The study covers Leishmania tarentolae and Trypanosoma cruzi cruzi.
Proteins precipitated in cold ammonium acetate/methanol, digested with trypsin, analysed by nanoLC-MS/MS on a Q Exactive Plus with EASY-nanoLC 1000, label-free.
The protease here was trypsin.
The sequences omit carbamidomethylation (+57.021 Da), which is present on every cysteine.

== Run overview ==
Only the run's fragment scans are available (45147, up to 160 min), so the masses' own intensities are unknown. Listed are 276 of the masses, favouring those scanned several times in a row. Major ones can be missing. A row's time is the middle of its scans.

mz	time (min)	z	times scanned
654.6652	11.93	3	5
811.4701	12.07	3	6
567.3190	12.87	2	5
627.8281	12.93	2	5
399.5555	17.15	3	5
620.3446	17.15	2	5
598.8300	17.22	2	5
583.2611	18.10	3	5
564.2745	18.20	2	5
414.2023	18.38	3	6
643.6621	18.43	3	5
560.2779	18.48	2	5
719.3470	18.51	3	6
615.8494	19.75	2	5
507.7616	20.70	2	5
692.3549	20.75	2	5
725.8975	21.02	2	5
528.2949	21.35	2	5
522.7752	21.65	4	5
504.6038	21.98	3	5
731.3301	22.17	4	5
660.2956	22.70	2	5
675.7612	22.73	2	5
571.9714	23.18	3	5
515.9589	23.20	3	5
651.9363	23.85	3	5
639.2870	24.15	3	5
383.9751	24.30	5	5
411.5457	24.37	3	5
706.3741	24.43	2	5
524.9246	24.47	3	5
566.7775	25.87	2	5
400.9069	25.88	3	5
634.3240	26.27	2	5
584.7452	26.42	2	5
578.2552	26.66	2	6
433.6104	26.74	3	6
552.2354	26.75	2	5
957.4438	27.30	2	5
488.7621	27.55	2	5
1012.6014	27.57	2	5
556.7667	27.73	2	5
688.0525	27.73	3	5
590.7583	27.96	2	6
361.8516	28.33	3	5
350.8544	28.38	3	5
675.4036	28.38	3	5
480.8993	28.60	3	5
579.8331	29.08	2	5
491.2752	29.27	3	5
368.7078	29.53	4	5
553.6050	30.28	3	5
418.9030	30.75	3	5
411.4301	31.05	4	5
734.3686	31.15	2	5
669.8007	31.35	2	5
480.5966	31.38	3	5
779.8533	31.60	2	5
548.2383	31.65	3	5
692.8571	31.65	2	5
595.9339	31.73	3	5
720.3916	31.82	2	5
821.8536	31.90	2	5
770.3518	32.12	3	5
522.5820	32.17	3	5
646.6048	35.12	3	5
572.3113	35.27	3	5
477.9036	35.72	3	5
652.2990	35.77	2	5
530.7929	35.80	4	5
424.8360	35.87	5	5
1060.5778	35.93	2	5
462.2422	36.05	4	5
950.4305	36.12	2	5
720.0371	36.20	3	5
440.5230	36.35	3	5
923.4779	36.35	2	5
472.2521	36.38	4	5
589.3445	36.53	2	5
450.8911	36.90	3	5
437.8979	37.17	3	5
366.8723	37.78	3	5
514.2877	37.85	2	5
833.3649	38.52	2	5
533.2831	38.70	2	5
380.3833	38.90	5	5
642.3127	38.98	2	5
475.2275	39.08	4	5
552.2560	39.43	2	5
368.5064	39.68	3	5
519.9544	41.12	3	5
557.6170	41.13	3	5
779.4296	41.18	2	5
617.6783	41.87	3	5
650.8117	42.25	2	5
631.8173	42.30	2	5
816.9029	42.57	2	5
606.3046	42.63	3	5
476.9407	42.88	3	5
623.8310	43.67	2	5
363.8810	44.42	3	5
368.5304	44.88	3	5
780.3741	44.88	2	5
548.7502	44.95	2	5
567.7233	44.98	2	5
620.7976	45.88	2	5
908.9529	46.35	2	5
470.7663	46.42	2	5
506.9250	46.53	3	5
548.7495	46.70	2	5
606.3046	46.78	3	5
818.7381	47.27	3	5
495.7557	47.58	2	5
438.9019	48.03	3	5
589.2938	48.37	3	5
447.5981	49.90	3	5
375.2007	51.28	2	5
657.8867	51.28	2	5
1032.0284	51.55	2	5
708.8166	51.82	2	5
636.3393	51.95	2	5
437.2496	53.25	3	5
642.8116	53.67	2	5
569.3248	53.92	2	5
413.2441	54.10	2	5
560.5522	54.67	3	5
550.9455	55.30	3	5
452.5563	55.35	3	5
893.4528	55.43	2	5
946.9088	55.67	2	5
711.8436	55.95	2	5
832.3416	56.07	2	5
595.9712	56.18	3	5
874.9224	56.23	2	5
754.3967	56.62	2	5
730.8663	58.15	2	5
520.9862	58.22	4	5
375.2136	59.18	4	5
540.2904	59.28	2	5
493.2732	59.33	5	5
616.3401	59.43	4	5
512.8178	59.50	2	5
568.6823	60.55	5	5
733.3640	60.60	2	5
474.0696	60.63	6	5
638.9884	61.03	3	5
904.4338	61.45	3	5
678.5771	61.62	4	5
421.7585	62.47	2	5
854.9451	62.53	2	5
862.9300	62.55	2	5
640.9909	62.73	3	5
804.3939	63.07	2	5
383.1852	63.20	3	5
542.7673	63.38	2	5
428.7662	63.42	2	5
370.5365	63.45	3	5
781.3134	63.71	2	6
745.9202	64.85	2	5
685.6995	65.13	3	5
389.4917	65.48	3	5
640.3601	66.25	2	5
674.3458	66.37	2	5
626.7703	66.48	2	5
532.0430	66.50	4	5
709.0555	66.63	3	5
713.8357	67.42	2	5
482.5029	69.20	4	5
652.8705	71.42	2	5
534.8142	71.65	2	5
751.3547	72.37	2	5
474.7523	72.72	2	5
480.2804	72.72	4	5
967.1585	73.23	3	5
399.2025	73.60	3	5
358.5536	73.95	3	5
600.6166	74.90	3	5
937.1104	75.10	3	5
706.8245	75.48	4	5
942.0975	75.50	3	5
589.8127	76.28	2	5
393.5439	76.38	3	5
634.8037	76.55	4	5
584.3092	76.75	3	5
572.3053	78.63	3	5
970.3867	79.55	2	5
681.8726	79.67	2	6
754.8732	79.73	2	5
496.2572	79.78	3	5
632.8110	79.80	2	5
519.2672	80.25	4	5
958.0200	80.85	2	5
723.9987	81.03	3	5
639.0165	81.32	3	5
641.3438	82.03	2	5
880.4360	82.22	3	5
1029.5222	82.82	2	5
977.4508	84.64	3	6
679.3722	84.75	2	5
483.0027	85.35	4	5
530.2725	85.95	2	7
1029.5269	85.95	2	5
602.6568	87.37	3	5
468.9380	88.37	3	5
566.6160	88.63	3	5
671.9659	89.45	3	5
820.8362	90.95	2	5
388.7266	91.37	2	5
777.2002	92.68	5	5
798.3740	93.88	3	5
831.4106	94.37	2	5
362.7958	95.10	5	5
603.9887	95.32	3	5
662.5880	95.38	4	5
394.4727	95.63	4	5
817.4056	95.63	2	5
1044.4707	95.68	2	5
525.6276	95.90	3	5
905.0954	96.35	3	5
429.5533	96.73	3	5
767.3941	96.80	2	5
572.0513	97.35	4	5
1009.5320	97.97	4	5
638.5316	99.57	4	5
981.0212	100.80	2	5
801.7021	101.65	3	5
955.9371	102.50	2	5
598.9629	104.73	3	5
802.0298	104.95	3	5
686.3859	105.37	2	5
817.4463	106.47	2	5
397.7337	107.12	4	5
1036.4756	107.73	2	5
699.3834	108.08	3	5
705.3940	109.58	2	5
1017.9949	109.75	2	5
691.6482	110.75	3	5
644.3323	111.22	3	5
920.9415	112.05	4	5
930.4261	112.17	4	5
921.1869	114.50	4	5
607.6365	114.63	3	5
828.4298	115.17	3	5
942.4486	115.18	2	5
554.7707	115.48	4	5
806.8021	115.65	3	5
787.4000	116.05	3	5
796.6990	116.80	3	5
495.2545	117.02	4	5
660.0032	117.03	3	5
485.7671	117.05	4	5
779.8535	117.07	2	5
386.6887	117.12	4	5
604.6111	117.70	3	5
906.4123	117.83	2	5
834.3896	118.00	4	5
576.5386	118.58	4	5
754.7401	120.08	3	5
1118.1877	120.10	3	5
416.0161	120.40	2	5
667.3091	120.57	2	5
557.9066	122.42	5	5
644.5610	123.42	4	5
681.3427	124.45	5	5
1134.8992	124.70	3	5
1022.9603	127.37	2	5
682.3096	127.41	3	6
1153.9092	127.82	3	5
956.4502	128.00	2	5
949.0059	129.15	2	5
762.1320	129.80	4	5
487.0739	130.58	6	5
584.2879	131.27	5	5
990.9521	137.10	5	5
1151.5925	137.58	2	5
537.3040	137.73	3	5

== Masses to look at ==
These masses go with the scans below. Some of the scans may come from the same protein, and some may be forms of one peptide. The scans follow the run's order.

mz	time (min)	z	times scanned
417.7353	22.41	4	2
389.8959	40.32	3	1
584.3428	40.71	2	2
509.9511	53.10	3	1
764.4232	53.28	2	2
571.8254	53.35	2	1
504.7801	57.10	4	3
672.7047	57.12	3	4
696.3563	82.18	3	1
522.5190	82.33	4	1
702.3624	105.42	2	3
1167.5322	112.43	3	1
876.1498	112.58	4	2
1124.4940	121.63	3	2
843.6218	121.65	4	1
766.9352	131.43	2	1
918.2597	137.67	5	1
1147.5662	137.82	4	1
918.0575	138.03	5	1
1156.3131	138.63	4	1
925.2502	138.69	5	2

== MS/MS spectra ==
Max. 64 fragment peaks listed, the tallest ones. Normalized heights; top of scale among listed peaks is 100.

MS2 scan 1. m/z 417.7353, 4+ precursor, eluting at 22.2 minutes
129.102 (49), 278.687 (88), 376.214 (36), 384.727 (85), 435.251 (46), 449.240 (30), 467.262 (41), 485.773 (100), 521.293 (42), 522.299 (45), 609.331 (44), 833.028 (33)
Rank 1: EAGKVAAATTPDKPRR
Conf.: 90%
Peak annotations:
278.687	y4(2+)
376.214	y6-NH3(2+)
384.727	y6(2+)
435.251	y7(2+)
467.262	b5-H2O
485.773	y8(2+)
521.293	y9(2+)
609.331	b7-H2O

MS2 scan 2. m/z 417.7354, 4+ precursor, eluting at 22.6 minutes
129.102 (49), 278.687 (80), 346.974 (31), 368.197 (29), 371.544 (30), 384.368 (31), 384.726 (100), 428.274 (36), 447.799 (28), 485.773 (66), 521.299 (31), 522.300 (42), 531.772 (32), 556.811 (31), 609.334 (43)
Same precursor as scan 1 and at about the same time. The peaks in common include that scan's y4(2+), y6(2+), y8(2+) and y9(2+).
Rank 1: EAGKVAAATTPDKPRR
Conf.: 90%
Peak annotations:
278.687	y4(2+)
371.544	y10(3+)
384.726	y6(2+)
428.274	y3
485.773	y8(2+)
521.299	y9(2+)
556.811	y10(2+)
609.334	b7-H2O

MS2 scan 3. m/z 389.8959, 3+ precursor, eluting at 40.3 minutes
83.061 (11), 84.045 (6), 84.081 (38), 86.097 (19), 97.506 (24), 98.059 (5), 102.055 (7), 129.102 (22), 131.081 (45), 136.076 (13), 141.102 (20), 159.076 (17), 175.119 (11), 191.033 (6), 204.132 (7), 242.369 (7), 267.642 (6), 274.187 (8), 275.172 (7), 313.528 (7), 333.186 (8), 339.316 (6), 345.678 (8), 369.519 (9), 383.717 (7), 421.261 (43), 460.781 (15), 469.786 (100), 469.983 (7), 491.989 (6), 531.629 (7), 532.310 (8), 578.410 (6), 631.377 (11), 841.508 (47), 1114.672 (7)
Rank 1: ASAPPLVKEAGK
Conf.: 99%
Peak annotations:
84.045	imm(E-H2O)
84.081	imm(K-NH3)
86.097	imm(L/I)
102.055	imm(E)
129.102	y1-H2O
131.081	a2
159.076	b2
204.132	y2
275.172	y3
313.528	y9(3+)
421.261	y8(2+)
460.781	y9-H2O(2+)
469.786	y9(2+)
532.310	y5
631.377	y6
841.508	y8

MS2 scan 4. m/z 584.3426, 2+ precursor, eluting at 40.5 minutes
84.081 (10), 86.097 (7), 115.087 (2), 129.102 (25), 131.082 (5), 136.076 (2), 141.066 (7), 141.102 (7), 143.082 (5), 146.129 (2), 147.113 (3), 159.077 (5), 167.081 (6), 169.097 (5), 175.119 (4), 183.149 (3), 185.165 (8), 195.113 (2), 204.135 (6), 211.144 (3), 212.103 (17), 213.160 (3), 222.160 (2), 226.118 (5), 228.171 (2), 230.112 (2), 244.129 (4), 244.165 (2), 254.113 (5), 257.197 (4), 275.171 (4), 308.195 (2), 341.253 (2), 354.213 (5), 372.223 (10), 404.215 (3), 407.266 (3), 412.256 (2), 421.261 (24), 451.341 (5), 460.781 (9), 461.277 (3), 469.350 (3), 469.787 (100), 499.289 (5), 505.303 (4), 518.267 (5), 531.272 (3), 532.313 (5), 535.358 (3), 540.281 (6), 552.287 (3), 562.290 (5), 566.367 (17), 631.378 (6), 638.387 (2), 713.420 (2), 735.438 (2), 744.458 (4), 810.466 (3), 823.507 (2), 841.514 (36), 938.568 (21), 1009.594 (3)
The same neutral mass as scan 3, at another charge and at about the same time. Recurring here: scan 3's b2, y2, y3, y5, y6, y8, y8(2+) and y9(2+).
Rank 1: ASAPPLVKEAGK
Conf.: 99%
Peak annotations:
84.081	imm(K-NH3)
86.097	imm(L/I)
129.102	y1-H2O
131.082	a2
141.066	b2-H2O
141.102	AP-CO internal
147.113	y1
159.077	b2
169.097	AP internal
183.149	PL-CO internal
185.165	LV-CO internal
195.113	PP internal
204.135	y2
211.144	PL internal
212.103	b3-H2O
213.160	LV internal
228.171	VK internal
230.112	b3
275.171	y3
308.195	PPL internal
341.253	LVK internal
404.215	y4
407.266	PPLV internal
412.256	y8-H2O(2+)
421.261	y8(2+)
460.781	y9-H2O(2+)
461.277	y9-NH3(2+)
469.787	y9(2+)
505.303	y10(2+)
532.313	y5
535.358	PPLVK internal
631.378	y6
638.387	PLVKEA internal
744.458	y7
823.507	y8-H2O
841.514	y8
938.568	y9
1009.594	y10

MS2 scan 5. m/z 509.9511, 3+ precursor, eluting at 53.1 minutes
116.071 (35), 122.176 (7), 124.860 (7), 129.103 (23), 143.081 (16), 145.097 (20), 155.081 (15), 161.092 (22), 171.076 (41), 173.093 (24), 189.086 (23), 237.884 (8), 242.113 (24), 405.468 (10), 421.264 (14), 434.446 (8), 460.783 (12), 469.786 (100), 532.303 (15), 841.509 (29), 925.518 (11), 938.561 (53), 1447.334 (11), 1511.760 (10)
Compared with scan 4, the neutral mass is about 360.16 Da heavier. The peaks in common include scan 4's y5, y8, y8(2+), y9 and y9(2+).
Rank 1: STATASAPPLVKEAGK
Conf.: 90%
Peak annotations:
129.103	y1-H2O
145.097	TA-CO internal
155.081	TA-H2O internal
161.092	a2
171.076	b2-H2O
173.093	TA internal
189.086	b2
242.113	b3-H2O
421.264	y8(2+)
460.783	y9-H2O(2+)
469.786	y9(2+)
532.303	y5
841.509	y8
938.561	y9

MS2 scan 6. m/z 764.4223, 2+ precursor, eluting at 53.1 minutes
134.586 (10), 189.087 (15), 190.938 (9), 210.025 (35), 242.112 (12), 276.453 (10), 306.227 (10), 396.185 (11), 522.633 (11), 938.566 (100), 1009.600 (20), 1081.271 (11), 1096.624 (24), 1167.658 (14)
Rank 1: STATASAPPLVKEAGK
Conf.: 90%
Peak annotations:
189.087	b2
242.112	b3-H2O
938.566	y9
1009.600	y10
1096.624	y11
1167.658	y12

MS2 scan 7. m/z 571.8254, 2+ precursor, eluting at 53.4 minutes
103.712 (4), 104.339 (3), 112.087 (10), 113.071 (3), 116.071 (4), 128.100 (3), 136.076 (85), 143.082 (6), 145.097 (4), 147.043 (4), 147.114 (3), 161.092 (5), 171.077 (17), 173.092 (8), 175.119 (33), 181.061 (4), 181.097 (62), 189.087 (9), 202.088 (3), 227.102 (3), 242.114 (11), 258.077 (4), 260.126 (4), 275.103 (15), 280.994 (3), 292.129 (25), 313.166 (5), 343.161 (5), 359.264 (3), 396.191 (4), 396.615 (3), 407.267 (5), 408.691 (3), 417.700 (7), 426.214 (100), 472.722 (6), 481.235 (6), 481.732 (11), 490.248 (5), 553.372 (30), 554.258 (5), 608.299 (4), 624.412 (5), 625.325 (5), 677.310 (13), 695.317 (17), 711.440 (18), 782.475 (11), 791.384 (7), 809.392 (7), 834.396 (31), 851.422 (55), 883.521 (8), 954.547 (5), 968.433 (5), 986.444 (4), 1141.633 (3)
Against scan 6, this peptide measures about 385.19 Da lighter. The peaks in common include that scan's b2. Shifted by that mass: that scan's y9 to 553.372 (y5 here), y10 to 624.412 (y6 here), y11 to 711.440 (y7 here), y12 to 782.475 (y8 here).
Rank 1: STATASAPPLVK
Conf.: 99%
Peak annotations:
147.114	y1
161.092	a2
171.077	b2-H2O
189.087	b2
242.114	b3-H2O
260.126	b3
343.161	b4-H2O
359.264	y3
553.372	y5
624.412	y6
711.440	y7
782.475	y8
883.521	y9
954.547	y10

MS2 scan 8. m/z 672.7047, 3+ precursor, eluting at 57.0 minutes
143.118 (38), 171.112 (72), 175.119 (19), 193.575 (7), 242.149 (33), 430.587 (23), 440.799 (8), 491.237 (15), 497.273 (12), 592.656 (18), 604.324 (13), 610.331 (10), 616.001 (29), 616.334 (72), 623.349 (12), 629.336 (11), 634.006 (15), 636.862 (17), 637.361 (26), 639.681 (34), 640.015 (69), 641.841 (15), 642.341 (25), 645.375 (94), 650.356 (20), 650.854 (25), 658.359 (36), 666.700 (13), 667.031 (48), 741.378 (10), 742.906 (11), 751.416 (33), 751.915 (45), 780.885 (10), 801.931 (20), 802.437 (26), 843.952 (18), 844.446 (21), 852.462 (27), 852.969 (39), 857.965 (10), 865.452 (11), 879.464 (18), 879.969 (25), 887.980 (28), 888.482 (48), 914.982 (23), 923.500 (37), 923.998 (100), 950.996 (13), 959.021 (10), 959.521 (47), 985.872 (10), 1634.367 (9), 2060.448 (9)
Rank 1: VAAATTPDKPRREFTSLR
Conf.: 99%
Peak annotations:
143.118	a2
171.112	b2
175.119	y1
242.149	b3
497.273	b6-H2O
616.001	y16(3+)
623.349	y5
636.862	y10-NH3(2+)
637.361	y10-NH3(2+) 13C
639.681	y17(3+)
640.015	y17(3+) 13C
645.375	y10(2+)
666.700	p-H2O(3+)
667.031	p-NH3(3+)
742.906	y12-NH3(2+)
751.416	y12(2+)
751.915	y12(2+) 13C
801.931	y13(2+)
802.437	y13(2+) 13C
843.952	y14-NH3(2+)
844.446	y14-NH3(2+) 13C
852.462	y14(2+)
852.969	y14(2+) 13C
879.464	y15-NH3(2+)
879.969	y15-NH3(2+) 13C
887.980	y15(2+)
888.482	y15(2+) 13C
914.982	y16-NH3(2+)
923.500	y16(2+)
959.021	y17(2+)

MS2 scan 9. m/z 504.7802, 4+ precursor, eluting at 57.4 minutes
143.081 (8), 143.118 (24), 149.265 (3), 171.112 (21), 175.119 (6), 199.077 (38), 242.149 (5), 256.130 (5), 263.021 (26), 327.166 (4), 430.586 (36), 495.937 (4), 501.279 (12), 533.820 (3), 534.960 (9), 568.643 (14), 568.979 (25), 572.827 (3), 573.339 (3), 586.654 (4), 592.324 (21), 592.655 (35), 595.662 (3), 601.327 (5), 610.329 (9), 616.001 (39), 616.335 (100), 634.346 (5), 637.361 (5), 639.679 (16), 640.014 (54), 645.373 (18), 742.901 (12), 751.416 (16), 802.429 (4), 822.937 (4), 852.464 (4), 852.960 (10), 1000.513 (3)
The same neutral mass as scan 8, at another charge and at about the same time. The peaks in common include scan 8's b2, b3, y1, y10(2+), y12(2+), y14(2+), y16(3+) and y17(3+).
Rank 1: VAAATTPDKPRREFTSLR
Conf.: 90%
Peak annotations:
143.081	AA internal
143.118	a2
171.112	b2
175.119	y1
242.149	b3
430.586	y10(3+)
501.279	y12(3+)
534.960	y13(3+)
568.643	y14(3+)
568.979	y14(3+) 13C
592.324	y15(3+)
592.655	y15(3+) 13C
616.001	y16(3+)
639.679	y17(3+)
645.373	y10(2+)
742.901	y12-NH3(2+)
751.416	y12(2+)
852.464	y14(2+)

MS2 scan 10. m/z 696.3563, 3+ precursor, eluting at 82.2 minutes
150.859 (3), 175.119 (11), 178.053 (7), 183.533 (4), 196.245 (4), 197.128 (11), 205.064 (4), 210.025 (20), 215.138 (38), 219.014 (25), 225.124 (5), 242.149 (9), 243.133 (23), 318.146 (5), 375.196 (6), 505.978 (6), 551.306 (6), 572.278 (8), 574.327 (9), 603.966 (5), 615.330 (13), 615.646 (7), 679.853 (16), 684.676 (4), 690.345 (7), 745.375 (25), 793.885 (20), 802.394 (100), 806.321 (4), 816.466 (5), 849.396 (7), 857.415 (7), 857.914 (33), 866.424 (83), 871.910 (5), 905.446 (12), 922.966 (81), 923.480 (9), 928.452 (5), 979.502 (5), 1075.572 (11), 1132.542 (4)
Rank 1: ELLQNMEQREEIAKAER
Conf.: 99%
Peak annotations:
175.119	y1
215.138	a2
225.124	b2-H2O
242.149	LQ internal
243.133	b2
375.196	y3
551.306	y9(2+)
574.327	y5
615.330	y10(2+)
615.646	y15(3+)
679.853	y11(2+)
690.345	p-H2O(3+)
745.375	y12(2+)
793.885	y13-NH3(2+)
802.394	y13(2+)
816.466	y7
857.415	y14-H2O(2+)
857.914	y14-NH3(2+)
866.424	y14(2+)
922.966	y15(2+)
979.502	y16(2+)

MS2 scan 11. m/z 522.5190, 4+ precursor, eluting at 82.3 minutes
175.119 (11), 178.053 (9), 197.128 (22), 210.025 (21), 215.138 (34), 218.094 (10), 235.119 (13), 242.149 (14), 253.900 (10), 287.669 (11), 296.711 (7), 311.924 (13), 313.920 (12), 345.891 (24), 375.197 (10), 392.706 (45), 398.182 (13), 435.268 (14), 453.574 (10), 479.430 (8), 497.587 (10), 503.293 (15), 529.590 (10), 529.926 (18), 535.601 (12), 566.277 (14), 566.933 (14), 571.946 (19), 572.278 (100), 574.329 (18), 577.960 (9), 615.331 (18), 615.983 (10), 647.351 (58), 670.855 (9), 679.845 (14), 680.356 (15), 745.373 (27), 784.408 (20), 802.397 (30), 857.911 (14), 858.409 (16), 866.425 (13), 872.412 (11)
Same neutral mass as scan 10, in a different charge state and at about the same time. The peaks in common include scan 10's y1, y3, y5, y10(2+), y11(2+), y12(2+), y13(2+) and y14(2+).
Rank 1: ELLQNMEQREEIAKAER
Conf.: 99%
Peak annotations:
175.119	y1
215.138	a2
287.669	y5(2+)
375.197	y3
453.574	y11(3+)
503.293	y4
574.329	y5
577.960	y14(3+)
615.331	y10(2+)
670.855	y11-H2O(2+)
679.845	y11(2+)
745.373	y12(2+)
802.397	y13(2+)
857.911	y14-NH3(2+)
858.409	b7
866.425	y14(2+)

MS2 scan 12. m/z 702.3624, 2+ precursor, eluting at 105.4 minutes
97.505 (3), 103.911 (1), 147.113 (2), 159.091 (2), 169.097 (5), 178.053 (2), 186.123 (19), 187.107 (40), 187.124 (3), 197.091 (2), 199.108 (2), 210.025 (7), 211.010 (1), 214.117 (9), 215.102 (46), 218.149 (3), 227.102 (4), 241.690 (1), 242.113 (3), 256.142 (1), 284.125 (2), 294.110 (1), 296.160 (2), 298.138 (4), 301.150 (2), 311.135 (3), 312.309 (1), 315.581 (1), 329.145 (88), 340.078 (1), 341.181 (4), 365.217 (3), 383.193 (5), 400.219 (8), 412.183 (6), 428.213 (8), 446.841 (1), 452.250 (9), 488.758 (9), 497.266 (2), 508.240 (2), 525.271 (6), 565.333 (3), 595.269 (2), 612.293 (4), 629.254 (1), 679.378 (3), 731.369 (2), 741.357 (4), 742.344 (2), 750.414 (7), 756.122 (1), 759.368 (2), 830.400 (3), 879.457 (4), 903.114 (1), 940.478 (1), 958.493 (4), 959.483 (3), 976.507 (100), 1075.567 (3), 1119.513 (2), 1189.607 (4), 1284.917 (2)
Rank 1: DVNVPEANLSFAK
Conf.: 99%
Peak annotations:
147.113	y1
186.123	VN-CO internal
187.107	a2
187.124	VN-CO internal 13C
197.091	b2-H2O
199.108	PE-CO internal
214.117	VN internal
215.102	b2
218.149	y2
227.102	PE internal
298.138	PEA internal
301.150	a3
311.135	b3-H2O
329.145	b3
365.217	y3
400.219	a4
412.183	PEAN internal
428.213	b4
452.250	y4
488.758	y9(2+)
508.240	b5-NH3
525.271	b5
565.333	y5
612.293	PEANLS internal
679.378	y6
750.414	y7
879.457	y8
958.493	y9-H2O
959.483	y9-NH3
976.507	y9
1075.567	y10
1189.607	y11

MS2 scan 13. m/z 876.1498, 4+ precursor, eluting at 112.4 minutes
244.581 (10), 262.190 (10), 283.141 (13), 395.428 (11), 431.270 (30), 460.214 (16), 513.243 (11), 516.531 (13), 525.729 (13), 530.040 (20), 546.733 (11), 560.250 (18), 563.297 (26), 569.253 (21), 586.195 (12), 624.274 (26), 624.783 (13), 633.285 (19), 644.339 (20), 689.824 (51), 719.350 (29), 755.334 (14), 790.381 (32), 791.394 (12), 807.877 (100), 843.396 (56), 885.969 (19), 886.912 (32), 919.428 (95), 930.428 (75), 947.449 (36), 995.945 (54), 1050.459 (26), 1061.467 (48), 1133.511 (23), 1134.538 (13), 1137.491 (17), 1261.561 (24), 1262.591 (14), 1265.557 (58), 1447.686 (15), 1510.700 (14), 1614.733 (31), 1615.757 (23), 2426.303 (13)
Rank 1: RYEQAAAEMSQLMMSSAPANAQADSAEGGDQRK picked at isotope +2
Conf.: 99%
Peak annotations:
283.141	PAN internal
431.270	y3
460.214	b8(2+)
525.729	b9(2+)
560.250	b4-NH3
569.253	b10(2+)
624.274	b11-H2O(2+)
633.285	b11(2+)
689.824	b12(2+)
719.350	b6
755.334	b13(2+)
790.381	b7
807.877	y16(2+)
843.396	y17(2+)
886.912	y18(2+)
919.428	b8
930.428	y19(2+)
947.449	y9
995.945	y20(2+)
1050.459	b9
1061.467	y21(2+)
1133.511	y11
1137.491	b10
1261.561	y12
1265.557	b11
1614.733	y16

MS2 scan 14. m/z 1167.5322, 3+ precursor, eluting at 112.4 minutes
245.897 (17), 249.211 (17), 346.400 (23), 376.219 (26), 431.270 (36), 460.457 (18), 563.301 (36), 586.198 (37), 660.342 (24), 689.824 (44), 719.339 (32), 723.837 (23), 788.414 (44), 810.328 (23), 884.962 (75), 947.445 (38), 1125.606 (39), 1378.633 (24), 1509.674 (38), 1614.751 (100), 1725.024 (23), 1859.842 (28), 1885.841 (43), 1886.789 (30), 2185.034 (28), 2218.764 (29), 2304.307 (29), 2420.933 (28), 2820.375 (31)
Rank 1: RYEQAAAEMSQLMMSSAPANAQADSAEGGDQRK picked at isotope +1
Conf.: 90%
Peak annotations:
431.270	y3
660.342	y6
689.824	b12(2+)
719.339	b6
723.837	y14(2+)
947.445	y9
1378.633	b12
1509.674	b13
1614.751	y16
1859.842	y19
1885.841	b17

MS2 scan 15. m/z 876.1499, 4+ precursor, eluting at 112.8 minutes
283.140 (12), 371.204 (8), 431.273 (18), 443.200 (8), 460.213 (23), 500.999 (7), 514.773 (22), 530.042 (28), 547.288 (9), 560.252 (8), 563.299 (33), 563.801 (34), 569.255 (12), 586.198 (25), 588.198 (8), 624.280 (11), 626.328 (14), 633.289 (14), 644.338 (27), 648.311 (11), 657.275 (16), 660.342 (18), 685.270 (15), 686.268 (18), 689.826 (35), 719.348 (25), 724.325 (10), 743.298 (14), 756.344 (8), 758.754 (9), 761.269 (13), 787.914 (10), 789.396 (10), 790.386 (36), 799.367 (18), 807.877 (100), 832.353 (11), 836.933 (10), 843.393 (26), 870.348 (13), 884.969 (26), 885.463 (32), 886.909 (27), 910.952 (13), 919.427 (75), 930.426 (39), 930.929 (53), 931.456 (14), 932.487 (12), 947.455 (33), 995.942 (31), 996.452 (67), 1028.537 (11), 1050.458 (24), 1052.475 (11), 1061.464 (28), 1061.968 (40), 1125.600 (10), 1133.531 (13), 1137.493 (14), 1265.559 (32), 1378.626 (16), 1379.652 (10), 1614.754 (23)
Rank 1: RYEQAAAEMSQLMMSSAPANAQADSAEGGDQRK picked at isotope +2
Conf.: 99%
Peak annotations:
283.140	PAN internal
431.273	y3
460.213	b8(2+)
560.252	b4-NH3
569.255	b10(2+)
624.280	b11-H2O(2+)
633.289	b11(2+)
648.311	b5
660.342	y6
689.826	b12(2+)
719.348	b6
789.396	y7
790.386	b7
799.367	y16-NH3(2+)
807.877	y16(2+)
843.393	y17(2+)
886.909	y18(2+)
919.427	b8
930.426	y19(2+)
930.929	y19(2+) 13C
947.455	y9
995.942	y20(2+)
996.452	y20(2+) 13C
1050.458	b9
1052.475	y21-H2O(2+)
1061.464	y21(2+)
1061.968	y21(2+) 13C
1133.531	y11
1137.493	b10
1265.559	b11
1378.626	b12
1614.754	y16

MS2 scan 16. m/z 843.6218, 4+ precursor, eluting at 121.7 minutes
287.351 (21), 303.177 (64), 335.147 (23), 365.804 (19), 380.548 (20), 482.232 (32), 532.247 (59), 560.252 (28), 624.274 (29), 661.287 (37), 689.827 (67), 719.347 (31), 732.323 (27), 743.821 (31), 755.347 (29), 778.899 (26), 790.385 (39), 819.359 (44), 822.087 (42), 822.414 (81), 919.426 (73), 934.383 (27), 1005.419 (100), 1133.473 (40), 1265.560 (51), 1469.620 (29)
Rank 1: RYEQAAAEMSQLMMSSAPANAQADSAEGGDQR
Conf.: 90%
Peak annotations:
303.177	y2
482.232	PANAQ internal
532.247	y5
560.252	b4-NH3
624.274	b11-H2O(2+)
661.287	y6
689.827	b12(2+)
719.347	b6
732.323	y7
743.821	y15(2+)
755.347	b13(2+)
790.385	b7
819.359	y8
919.426	b8
934.383	y9
1005.419	y10
1133.473	y11
1265.560	b11
1469.620	y15-NH3

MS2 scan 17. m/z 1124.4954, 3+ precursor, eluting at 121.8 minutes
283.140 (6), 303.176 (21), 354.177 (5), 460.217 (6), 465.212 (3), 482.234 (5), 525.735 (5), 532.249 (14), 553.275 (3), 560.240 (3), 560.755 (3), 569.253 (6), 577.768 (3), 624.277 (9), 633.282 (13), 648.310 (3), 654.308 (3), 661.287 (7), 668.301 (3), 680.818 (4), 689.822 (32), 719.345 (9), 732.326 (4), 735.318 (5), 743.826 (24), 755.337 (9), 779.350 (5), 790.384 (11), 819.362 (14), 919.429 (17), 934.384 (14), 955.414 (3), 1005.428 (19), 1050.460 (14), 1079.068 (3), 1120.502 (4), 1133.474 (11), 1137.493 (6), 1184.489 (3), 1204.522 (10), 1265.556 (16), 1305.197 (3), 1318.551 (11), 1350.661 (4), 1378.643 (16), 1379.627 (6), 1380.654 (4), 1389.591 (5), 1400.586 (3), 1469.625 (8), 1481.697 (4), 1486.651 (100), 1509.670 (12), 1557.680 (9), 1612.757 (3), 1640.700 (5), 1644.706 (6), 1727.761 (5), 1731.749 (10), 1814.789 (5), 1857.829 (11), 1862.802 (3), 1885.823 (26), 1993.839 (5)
The same neutral mass as scan 16, at another charge and at about the same time. The peaks in common include scan 16's y5, y6, y7, y8, y9, y10, y11 and y15(2+).
Rank 1: RYEQAAAEMSQLMMSSAPANAQADSAEGGDQR
Conf.: 99%
Peak annotations:
283.140	PAN internal
303.176	y2
354.177	APAN internal
460.217	b8(2+)
482.234	PANAQ internal
525.735	b9(2+)
532.249	y5
553.275	PANAQA internal
560.240	b4-NH3
569.253	b10(2+)
624.277	b11-H2O(2+)
633.282	b11(2+)
648.310	b5
661.287	y6
680.818	b12-H2O(2+)
689.822	b12(2+)
719.345	b6
732.326	y7
735.318	y15-NH3(2+)
743.826	y15(2+)
755.337	b13(2+)
779.350	y16(2+)
790.384	b7
819.362	y8
919.429	b8
934.384	y9
1005.428	y10
1050.460	b9
1133.474	y11
1137.493	b10
1204.522	y12
1265.556	b11
1318.551	y13
1378.643	b12
1389.591	y14
1469.625	y15-NH3
1486.651	y15
1509.670	b13
1557.680	y16
1640.700	b14
1644.706	y17
1727.761	b15
1731.749	y18
1814.789	b16
1857.829	a17
1862.802	y19
1885.823	b17
1993.839	y20

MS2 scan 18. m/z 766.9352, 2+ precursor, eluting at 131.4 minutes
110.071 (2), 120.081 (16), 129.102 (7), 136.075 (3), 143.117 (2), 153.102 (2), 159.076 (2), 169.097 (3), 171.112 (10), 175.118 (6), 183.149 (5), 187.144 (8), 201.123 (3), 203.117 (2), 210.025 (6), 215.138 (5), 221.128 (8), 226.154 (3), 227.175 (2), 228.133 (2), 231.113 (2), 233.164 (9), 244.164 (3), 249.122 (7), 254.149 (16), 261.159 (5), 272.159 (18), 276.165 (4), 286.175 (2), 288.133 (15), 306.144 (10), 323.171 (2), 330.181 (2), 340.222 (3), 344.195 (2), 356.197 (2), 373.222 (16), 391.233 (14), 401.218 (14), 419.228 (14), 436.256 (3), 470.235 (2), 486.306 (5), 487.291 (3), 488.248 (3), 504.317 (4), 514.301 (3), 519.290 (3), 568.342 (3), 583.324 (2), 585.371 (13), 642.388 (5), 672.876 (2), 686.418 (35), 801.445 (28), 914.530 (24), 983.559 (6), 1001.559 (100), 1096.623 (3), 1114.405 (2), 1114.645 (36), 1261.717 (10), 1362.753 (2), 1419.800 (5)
Rank 1: IGTFISLDTPLVTR
Conf.: 99%
Peak annotations:
120.081	imm(F)
143.117	a2
153.102	b2-H2O
159.076	GT internal
171.112	b2
175.118	y1
201.123	IS internal
221.128	TF-CO internal
231.113	TF-H2O internal
233.164	FI-CO internal
244.164	a3
249.122	TF internal
254.149	b3-H2O
261.159	FI internal
272.159	b3
276.165	y2
288.133	GTF-H2O internal
306.144	GTF internal
391.233	a4
401.218	b4-H2O
419.228	b4
514.301	b5-H2O
568.342	y5-NH3
585.371	y5
672.876	y12-H2O(2+)
686.418	y6
801.445	y7
914.530	y8
983.559	y9-H2O
1001.559	y9
1096.623	y10-H2O
1114.645	y10
1261.717	y11
1362.753	y12

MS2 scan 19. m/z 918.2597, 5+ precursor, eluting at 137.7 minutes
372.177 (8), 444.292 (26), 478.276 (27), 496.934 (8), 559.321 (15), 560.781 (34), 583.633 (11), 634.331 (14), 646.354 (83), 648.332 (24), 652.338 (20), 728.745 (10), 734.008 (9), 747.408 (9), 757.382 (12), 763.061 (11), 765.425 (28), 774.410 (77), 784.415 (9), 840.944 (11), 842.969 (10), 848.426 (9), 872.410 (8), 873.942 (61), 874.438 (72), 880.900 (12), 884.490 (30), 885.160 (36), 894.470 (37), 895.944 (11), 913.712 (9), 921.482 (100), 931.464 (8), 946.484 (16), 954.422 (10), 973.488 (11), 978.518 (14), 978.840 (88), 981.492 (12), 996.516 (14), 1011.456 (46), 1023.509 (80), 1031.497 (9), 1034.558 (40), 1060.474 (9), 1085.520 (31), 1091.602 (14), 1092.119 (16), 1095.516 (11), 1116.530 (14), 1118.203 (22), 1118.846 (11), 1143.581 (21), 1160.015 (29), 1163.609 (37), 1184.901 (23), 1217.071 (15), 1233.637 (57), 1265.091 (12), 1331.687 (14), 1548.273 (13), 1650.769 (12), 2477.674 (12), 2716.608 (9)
Rank 1: HNLISSLEEPLPCPAEADKSLYHDYLFNPAEIFQSDGLVR picked at isotope +2
Conf.: 90%
Peak annotations:
372.177	LEE internal
444.292	y4
478.276	b4
559.321	y5
560.781	b10(2+)
634.331	b6-H2O
646.354	y6
652.338	b6
747.408	b7-H2O
757.382	y7-NH3
765.425	b7
774.410	y7
894.470	b8
921.482	y8
1023.509	b9
1034.558	y9
1085.520	b28(3+)
1118.203	y29(3+)
1163.609	y10
1233.637	b11
1331.687	y12
1548.273	y27(2+)

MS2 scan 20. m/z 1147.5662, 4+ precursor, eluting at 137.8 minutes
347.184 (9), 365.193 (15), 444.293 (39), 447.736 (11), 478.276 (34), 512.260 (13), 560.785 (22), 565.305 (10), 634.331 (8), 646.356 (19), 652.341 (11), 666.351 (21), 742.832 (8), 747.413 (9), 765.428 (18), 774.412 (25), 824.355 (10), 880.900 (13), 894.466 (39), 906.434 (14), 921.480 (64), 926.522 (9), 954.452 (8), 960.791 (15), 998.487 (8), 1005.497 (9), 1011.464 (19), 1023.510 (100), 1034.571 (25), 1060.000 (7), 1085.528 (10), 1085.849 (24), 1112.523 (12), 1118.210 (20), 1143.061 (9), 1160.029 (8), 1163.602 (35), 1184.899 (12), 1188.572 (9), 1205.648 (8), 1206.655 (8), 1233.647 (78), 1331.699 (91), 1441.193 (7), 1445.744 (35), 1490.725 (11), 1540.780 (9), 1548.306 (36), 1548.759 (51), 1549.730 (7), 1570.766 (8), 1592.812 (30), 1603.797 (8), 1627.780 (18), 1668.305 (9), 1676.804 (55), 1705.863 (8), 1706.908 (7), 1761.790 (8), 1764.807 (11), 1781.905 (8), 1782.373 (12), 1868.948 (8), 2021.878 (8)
Rank 1: HNLISSLEEPLPCPAEADKSLYHDYLFNPAEIFQSDGLVR picked at isotope +2
Conf.: 99%
Peak annotations:
347.184	b3-H2O
365.193	b3
444.293	y4
447.736	b8(2+)
478.276	b4
512.260	b9(2+)
560.785	b10(2+)
565.305	b5
634.331	b6-H2O
646.356	y6
652.341	b6
666.351	y12(2+)
747.413	b7-H2O
765.428	b7
774.412	y7
894.466	b8
906.434	b24(3+)
921.480	y8
960.791	b25(3+)
998.487	b26(3+)
1005.497	b9-H2O
1023.510	b9
1034.571	y9
1085.528	b28(3+)
1085.849	y28(3+)
1118.210	y29(3+)
1143.061	b21-NH3(2+)
1163.602	y10
1205.648	a11
1206.655	a11 13C
1233.647	b11
1331.699	y12
1445.744	y13
1490.725	b13
1570.766	b27(2+)
1592.812	y14
1627.780	b28(2+)
1668.305	y29-NH3(2+)
1676.804	y29(2+)
1868.948	y16

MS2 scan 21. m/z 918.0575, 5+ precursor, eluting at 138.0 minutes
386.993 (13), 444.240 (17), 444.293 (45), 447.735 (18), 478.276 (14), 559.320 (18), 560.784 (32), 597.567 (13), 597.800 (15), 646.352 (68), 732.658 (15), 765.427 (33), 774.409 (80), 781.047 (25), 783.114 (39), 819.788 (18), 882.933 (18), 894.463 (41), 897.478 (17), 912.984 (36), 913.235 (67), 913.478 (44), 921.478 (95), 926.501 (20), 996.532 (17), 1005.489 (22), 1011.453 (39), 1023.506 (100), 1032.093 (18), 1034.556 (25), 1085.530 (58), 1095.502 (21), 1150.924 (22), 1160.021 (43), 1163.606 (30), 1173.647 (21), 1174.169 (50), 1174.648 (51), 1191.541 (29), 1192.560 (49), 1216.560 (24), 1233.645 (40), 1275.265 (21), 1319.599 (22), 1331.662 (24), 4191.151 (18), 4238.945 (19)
Rank 1: HNLISSLEEPLPCPAEADKSLYHDYLFNPAEIFQSDGLVR picked at isotope +1
Conf.: 85%
Peak annotations:
444.293	y4
447.735	b8(2+)
478.276	b4
559.320	y5
560.784	b10(2+)
646.352	y6
765.427	b7
774.409	y7
894.463	b8
921.478	y8
1005.489	b9-H2O
1023.506	b9
1034.556	y9
1085.530	b28(3+)
1163.606	y10
1233.645	b11

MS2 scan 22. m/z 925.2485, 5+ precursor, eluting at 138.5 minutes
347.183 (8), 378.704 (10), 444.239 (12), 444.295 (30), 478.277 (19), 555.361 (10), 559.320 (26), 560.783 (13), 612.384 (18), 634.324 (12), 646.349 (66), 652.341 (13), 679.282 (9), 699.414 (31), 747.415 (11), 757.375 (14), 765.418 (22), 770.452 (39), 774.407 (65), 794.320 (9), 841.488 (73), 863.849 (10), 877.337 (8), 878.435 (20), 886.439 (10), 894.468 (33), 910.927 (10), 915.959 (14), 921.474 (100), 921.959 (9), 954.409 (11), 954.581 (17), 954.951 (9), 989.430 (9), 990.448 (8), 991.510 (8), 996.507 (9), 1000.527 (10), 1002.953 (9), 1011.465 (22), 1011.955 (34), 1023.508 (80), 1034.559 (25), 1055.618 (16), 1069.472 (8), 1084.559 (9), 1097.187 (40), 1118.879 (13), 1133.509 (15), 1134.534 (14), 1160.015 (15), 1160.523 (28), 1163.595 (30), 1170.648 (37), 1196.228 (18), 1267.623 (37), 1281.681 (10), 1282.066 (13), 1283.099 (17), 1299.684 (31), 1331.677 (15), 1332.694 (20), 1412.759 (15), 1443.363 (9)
Rank 1: HNLISSLEEPFPCPAEADKSLYHDYLFN(+0.98)PAEIFQSDGLVR picked at isotope +2
Conf.: 65%
Also possible: HNLISSLEEPFPCPAEADKSLYHDYLFNPAEIFQSDGLVR picked at isotope +3 - 25%
The extra dalton could be deamidation or an isotope peak.
Peak annotations (top candidate):
347.183	b3-H2O
378.704	y7-H2O(2+)
444.295	y4
478.277	b4
559.320	y5
560.783	b10(2+)
634.324	b11(2+)
646.349	y6
652.341	b6
747.415	b7-H2O
757.375	y7-NH3
765.418	b7
774.407	y7
894.468	b8
921.474	y8
1023.508	b9
1034.559	y9
1097.187	b28(3+)
1134.534	y19-NH3(2+)
1163.595	y10
1196.228	b31(3+)
1267.623	b11
1331.677	y12

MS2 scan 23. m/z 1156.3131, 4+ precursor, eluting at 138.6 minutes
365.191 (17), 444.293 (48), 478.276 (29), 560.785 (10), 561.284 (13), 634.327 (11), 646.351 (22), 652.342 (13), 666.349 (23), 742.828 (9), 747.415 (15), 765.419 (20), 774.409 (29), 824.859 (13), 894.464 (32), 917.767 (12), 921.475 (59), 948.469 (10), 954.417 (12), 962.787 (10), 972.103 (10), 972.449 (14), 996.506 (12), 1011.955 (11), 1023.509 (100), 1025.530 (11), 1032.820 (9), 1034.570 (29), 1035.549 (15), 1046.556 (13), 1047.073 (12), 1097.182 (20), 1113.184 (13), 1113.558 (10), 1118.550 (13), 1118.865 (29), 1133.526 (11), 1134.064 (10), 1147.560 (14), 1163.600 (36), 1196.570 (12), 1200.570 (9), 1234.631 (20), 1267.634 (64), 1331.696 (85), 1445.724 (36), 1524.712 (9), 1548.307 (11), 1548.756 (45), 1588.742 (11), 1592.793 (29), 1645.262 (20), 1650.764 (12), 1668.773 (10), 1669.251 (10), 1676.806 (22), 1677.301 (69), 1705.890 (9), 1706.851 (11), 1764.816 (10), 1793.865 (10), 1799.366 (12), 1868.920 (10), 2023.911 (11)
Rank 1: HNLISSLEEPFPCPAEADKSLYHDYLFNPAEIFQSDGLVR picked at isotope +3
Conf.: 95%
Peak annotations:
365.191	b3
444.293	y4
478.276	b4
560.785	b10(2+)
561.284	b10(2+) 13C
634.327	b11(2+)
646.351	y6
652.342	b6
666.349	y12(2+)
747.415	b7-H2O
765.419	b7
774.409	y7
894.464	b8
917.767	b24(3+)
921.475	y8
972.103	b25(3+)
1023.509	b9
1034.570	y9
1163.600	y10
1234.631	y11
1267.634	b11
1331.696	y12
1445.724	y13
1524.712	b13
1592.793	y14
1676.806	y29(2+)
1677.301	y29(2+) 13C
1705.890	y15
1868.920	y16

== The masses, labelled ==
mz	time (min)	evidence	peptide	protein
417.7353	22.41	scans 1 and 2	EAGKVAAATTPDKPRR	AB hydrolase-1 domain-containing protein (A0A7J6YFY0)
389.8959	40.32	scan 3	ASAPPLVKEAGK	AB hydrolase-1 domain-containing protein (A0A7J6YFY0)
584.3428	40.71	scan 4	ASAPPLVKEAGK	AB hydrolase-1 domain-containing protein (A0A7J6YFY0)
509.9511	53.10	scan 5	STATASAPPLVKEAGK	AB hydrolase-1 domain-containing protein (A0A7J6YFY0)
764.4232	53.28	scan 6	STATASAPPLVKEAGK	AB hydrolase-1 domain-containing protein (A0A7J6YFY0)
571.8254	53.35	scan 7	STATASAPPLVK	AB hydrolase-1 domain-containing protein (A0A7J6YFY0)
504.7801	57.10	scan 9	VAAATTPDKPRREFTSLR	AB hydrolase-1 domain-containing protein (A0A7J6YFY0)
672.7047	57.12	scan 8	VAAATTPDKPRREFTSLR	AB hydrolase-1 domain-containing protein (A0A7J6YFY0)
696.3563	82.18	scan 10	ELLQNMEQREEIAKAER	AB hydrolase-1 domain-containing protein (A0A7J6YFY0)
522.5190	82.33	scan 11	ELLQNMEQREEIAKAER	AB hydrolase-1 domain-containing protein (A0A7J6YFY0)
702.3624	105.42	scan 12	DVNVPEANLSFAK	AB hydrolase-1 domain-containing protein (A0A7J6YFY0)
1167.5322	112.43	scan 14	RYEQAAAEMSQLMMSSAPANAQADSAEGGDQRK picked at isotope +1	a variant or close relative of AB hydrolase-1 domain-containing protein (A0A7J6YFY0)
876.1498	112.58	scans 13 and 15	RYEQAAAEMSQLMMSSAPANAQADSAEGGDQRK picked at isotope +2	a variant or close relative of AB hydrolase-1 domain-containing protein (A0A7J6YFY0)
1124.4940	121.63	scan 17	RYEQAAAEMSQLMMSSAPANAQADSAEGGDQR	a variant or close relative of AB hydrolase-1 domain-containing protein (A0A7J6YFY0)
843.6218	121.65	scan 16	RYEQAAAEMSQLMMSSAPANAQADSAEGGDQR	a variant or close relative of AB hydrolase-1 domain-containing protein (A0A7J6YFY0)
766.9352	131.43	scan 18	IGTFISLDTPLVTR	AB hydrolase-1 domain-containing protein (A0A7J6YFY0)
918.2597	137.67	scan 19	HNLISSLEEPLPCPAEADKSLYHDYLFNPAEIFQSDGLVR picked at isotope +2	a variant or close relative of AB hydrolase-1 domain-containing protein (A0A7J6YFY0)
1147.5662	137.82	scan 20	HNLISSLEEPLPCPAEADKSLYHDYLFNPAEIFQSDGLVR picked at isotope +2	a variant or close relative of AB hydrolase-1 domain-containing protein (A0A7J6YFY0)
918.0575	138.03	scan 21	HNLISSLEEPLPCPAEADKSLYHDYLFNPAEIFQSDGLVR picked at isotope +1	a variant or close relative of AB hydrolase-1 domain-containing protein (A0A7J6YFY0)
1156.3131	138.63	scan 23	HNLISSLEEPFPCPAEADKSLYHDYLFNPAEIFQSDGLVR picked at isotope +3	AB hydrolase-1 domain-containing protein (A0A7J6YFY0)
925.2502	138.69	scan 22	HNLISSLEEPFPCPAEADKSLYHDYLFN(+0.98)PAEIFQSDGLVR picked at isotope +2 (uncertain)	AB hydrolase-1 domain-containing protein (A0A7J6YFY0)

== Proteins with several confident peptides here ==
- Scans 1, 2, 3, 4, 5, 6, 7, 8, 9, 10, 11, 12, 13, 14, 15, 16, 17, 18, 19, 20, 21, 22 and 23: 12 peptides of AB hydrolase-1 domain-containing protein (ECC02_001571, A0A7J6YFY0, Trypanosoma cruzi) or of its close relatives.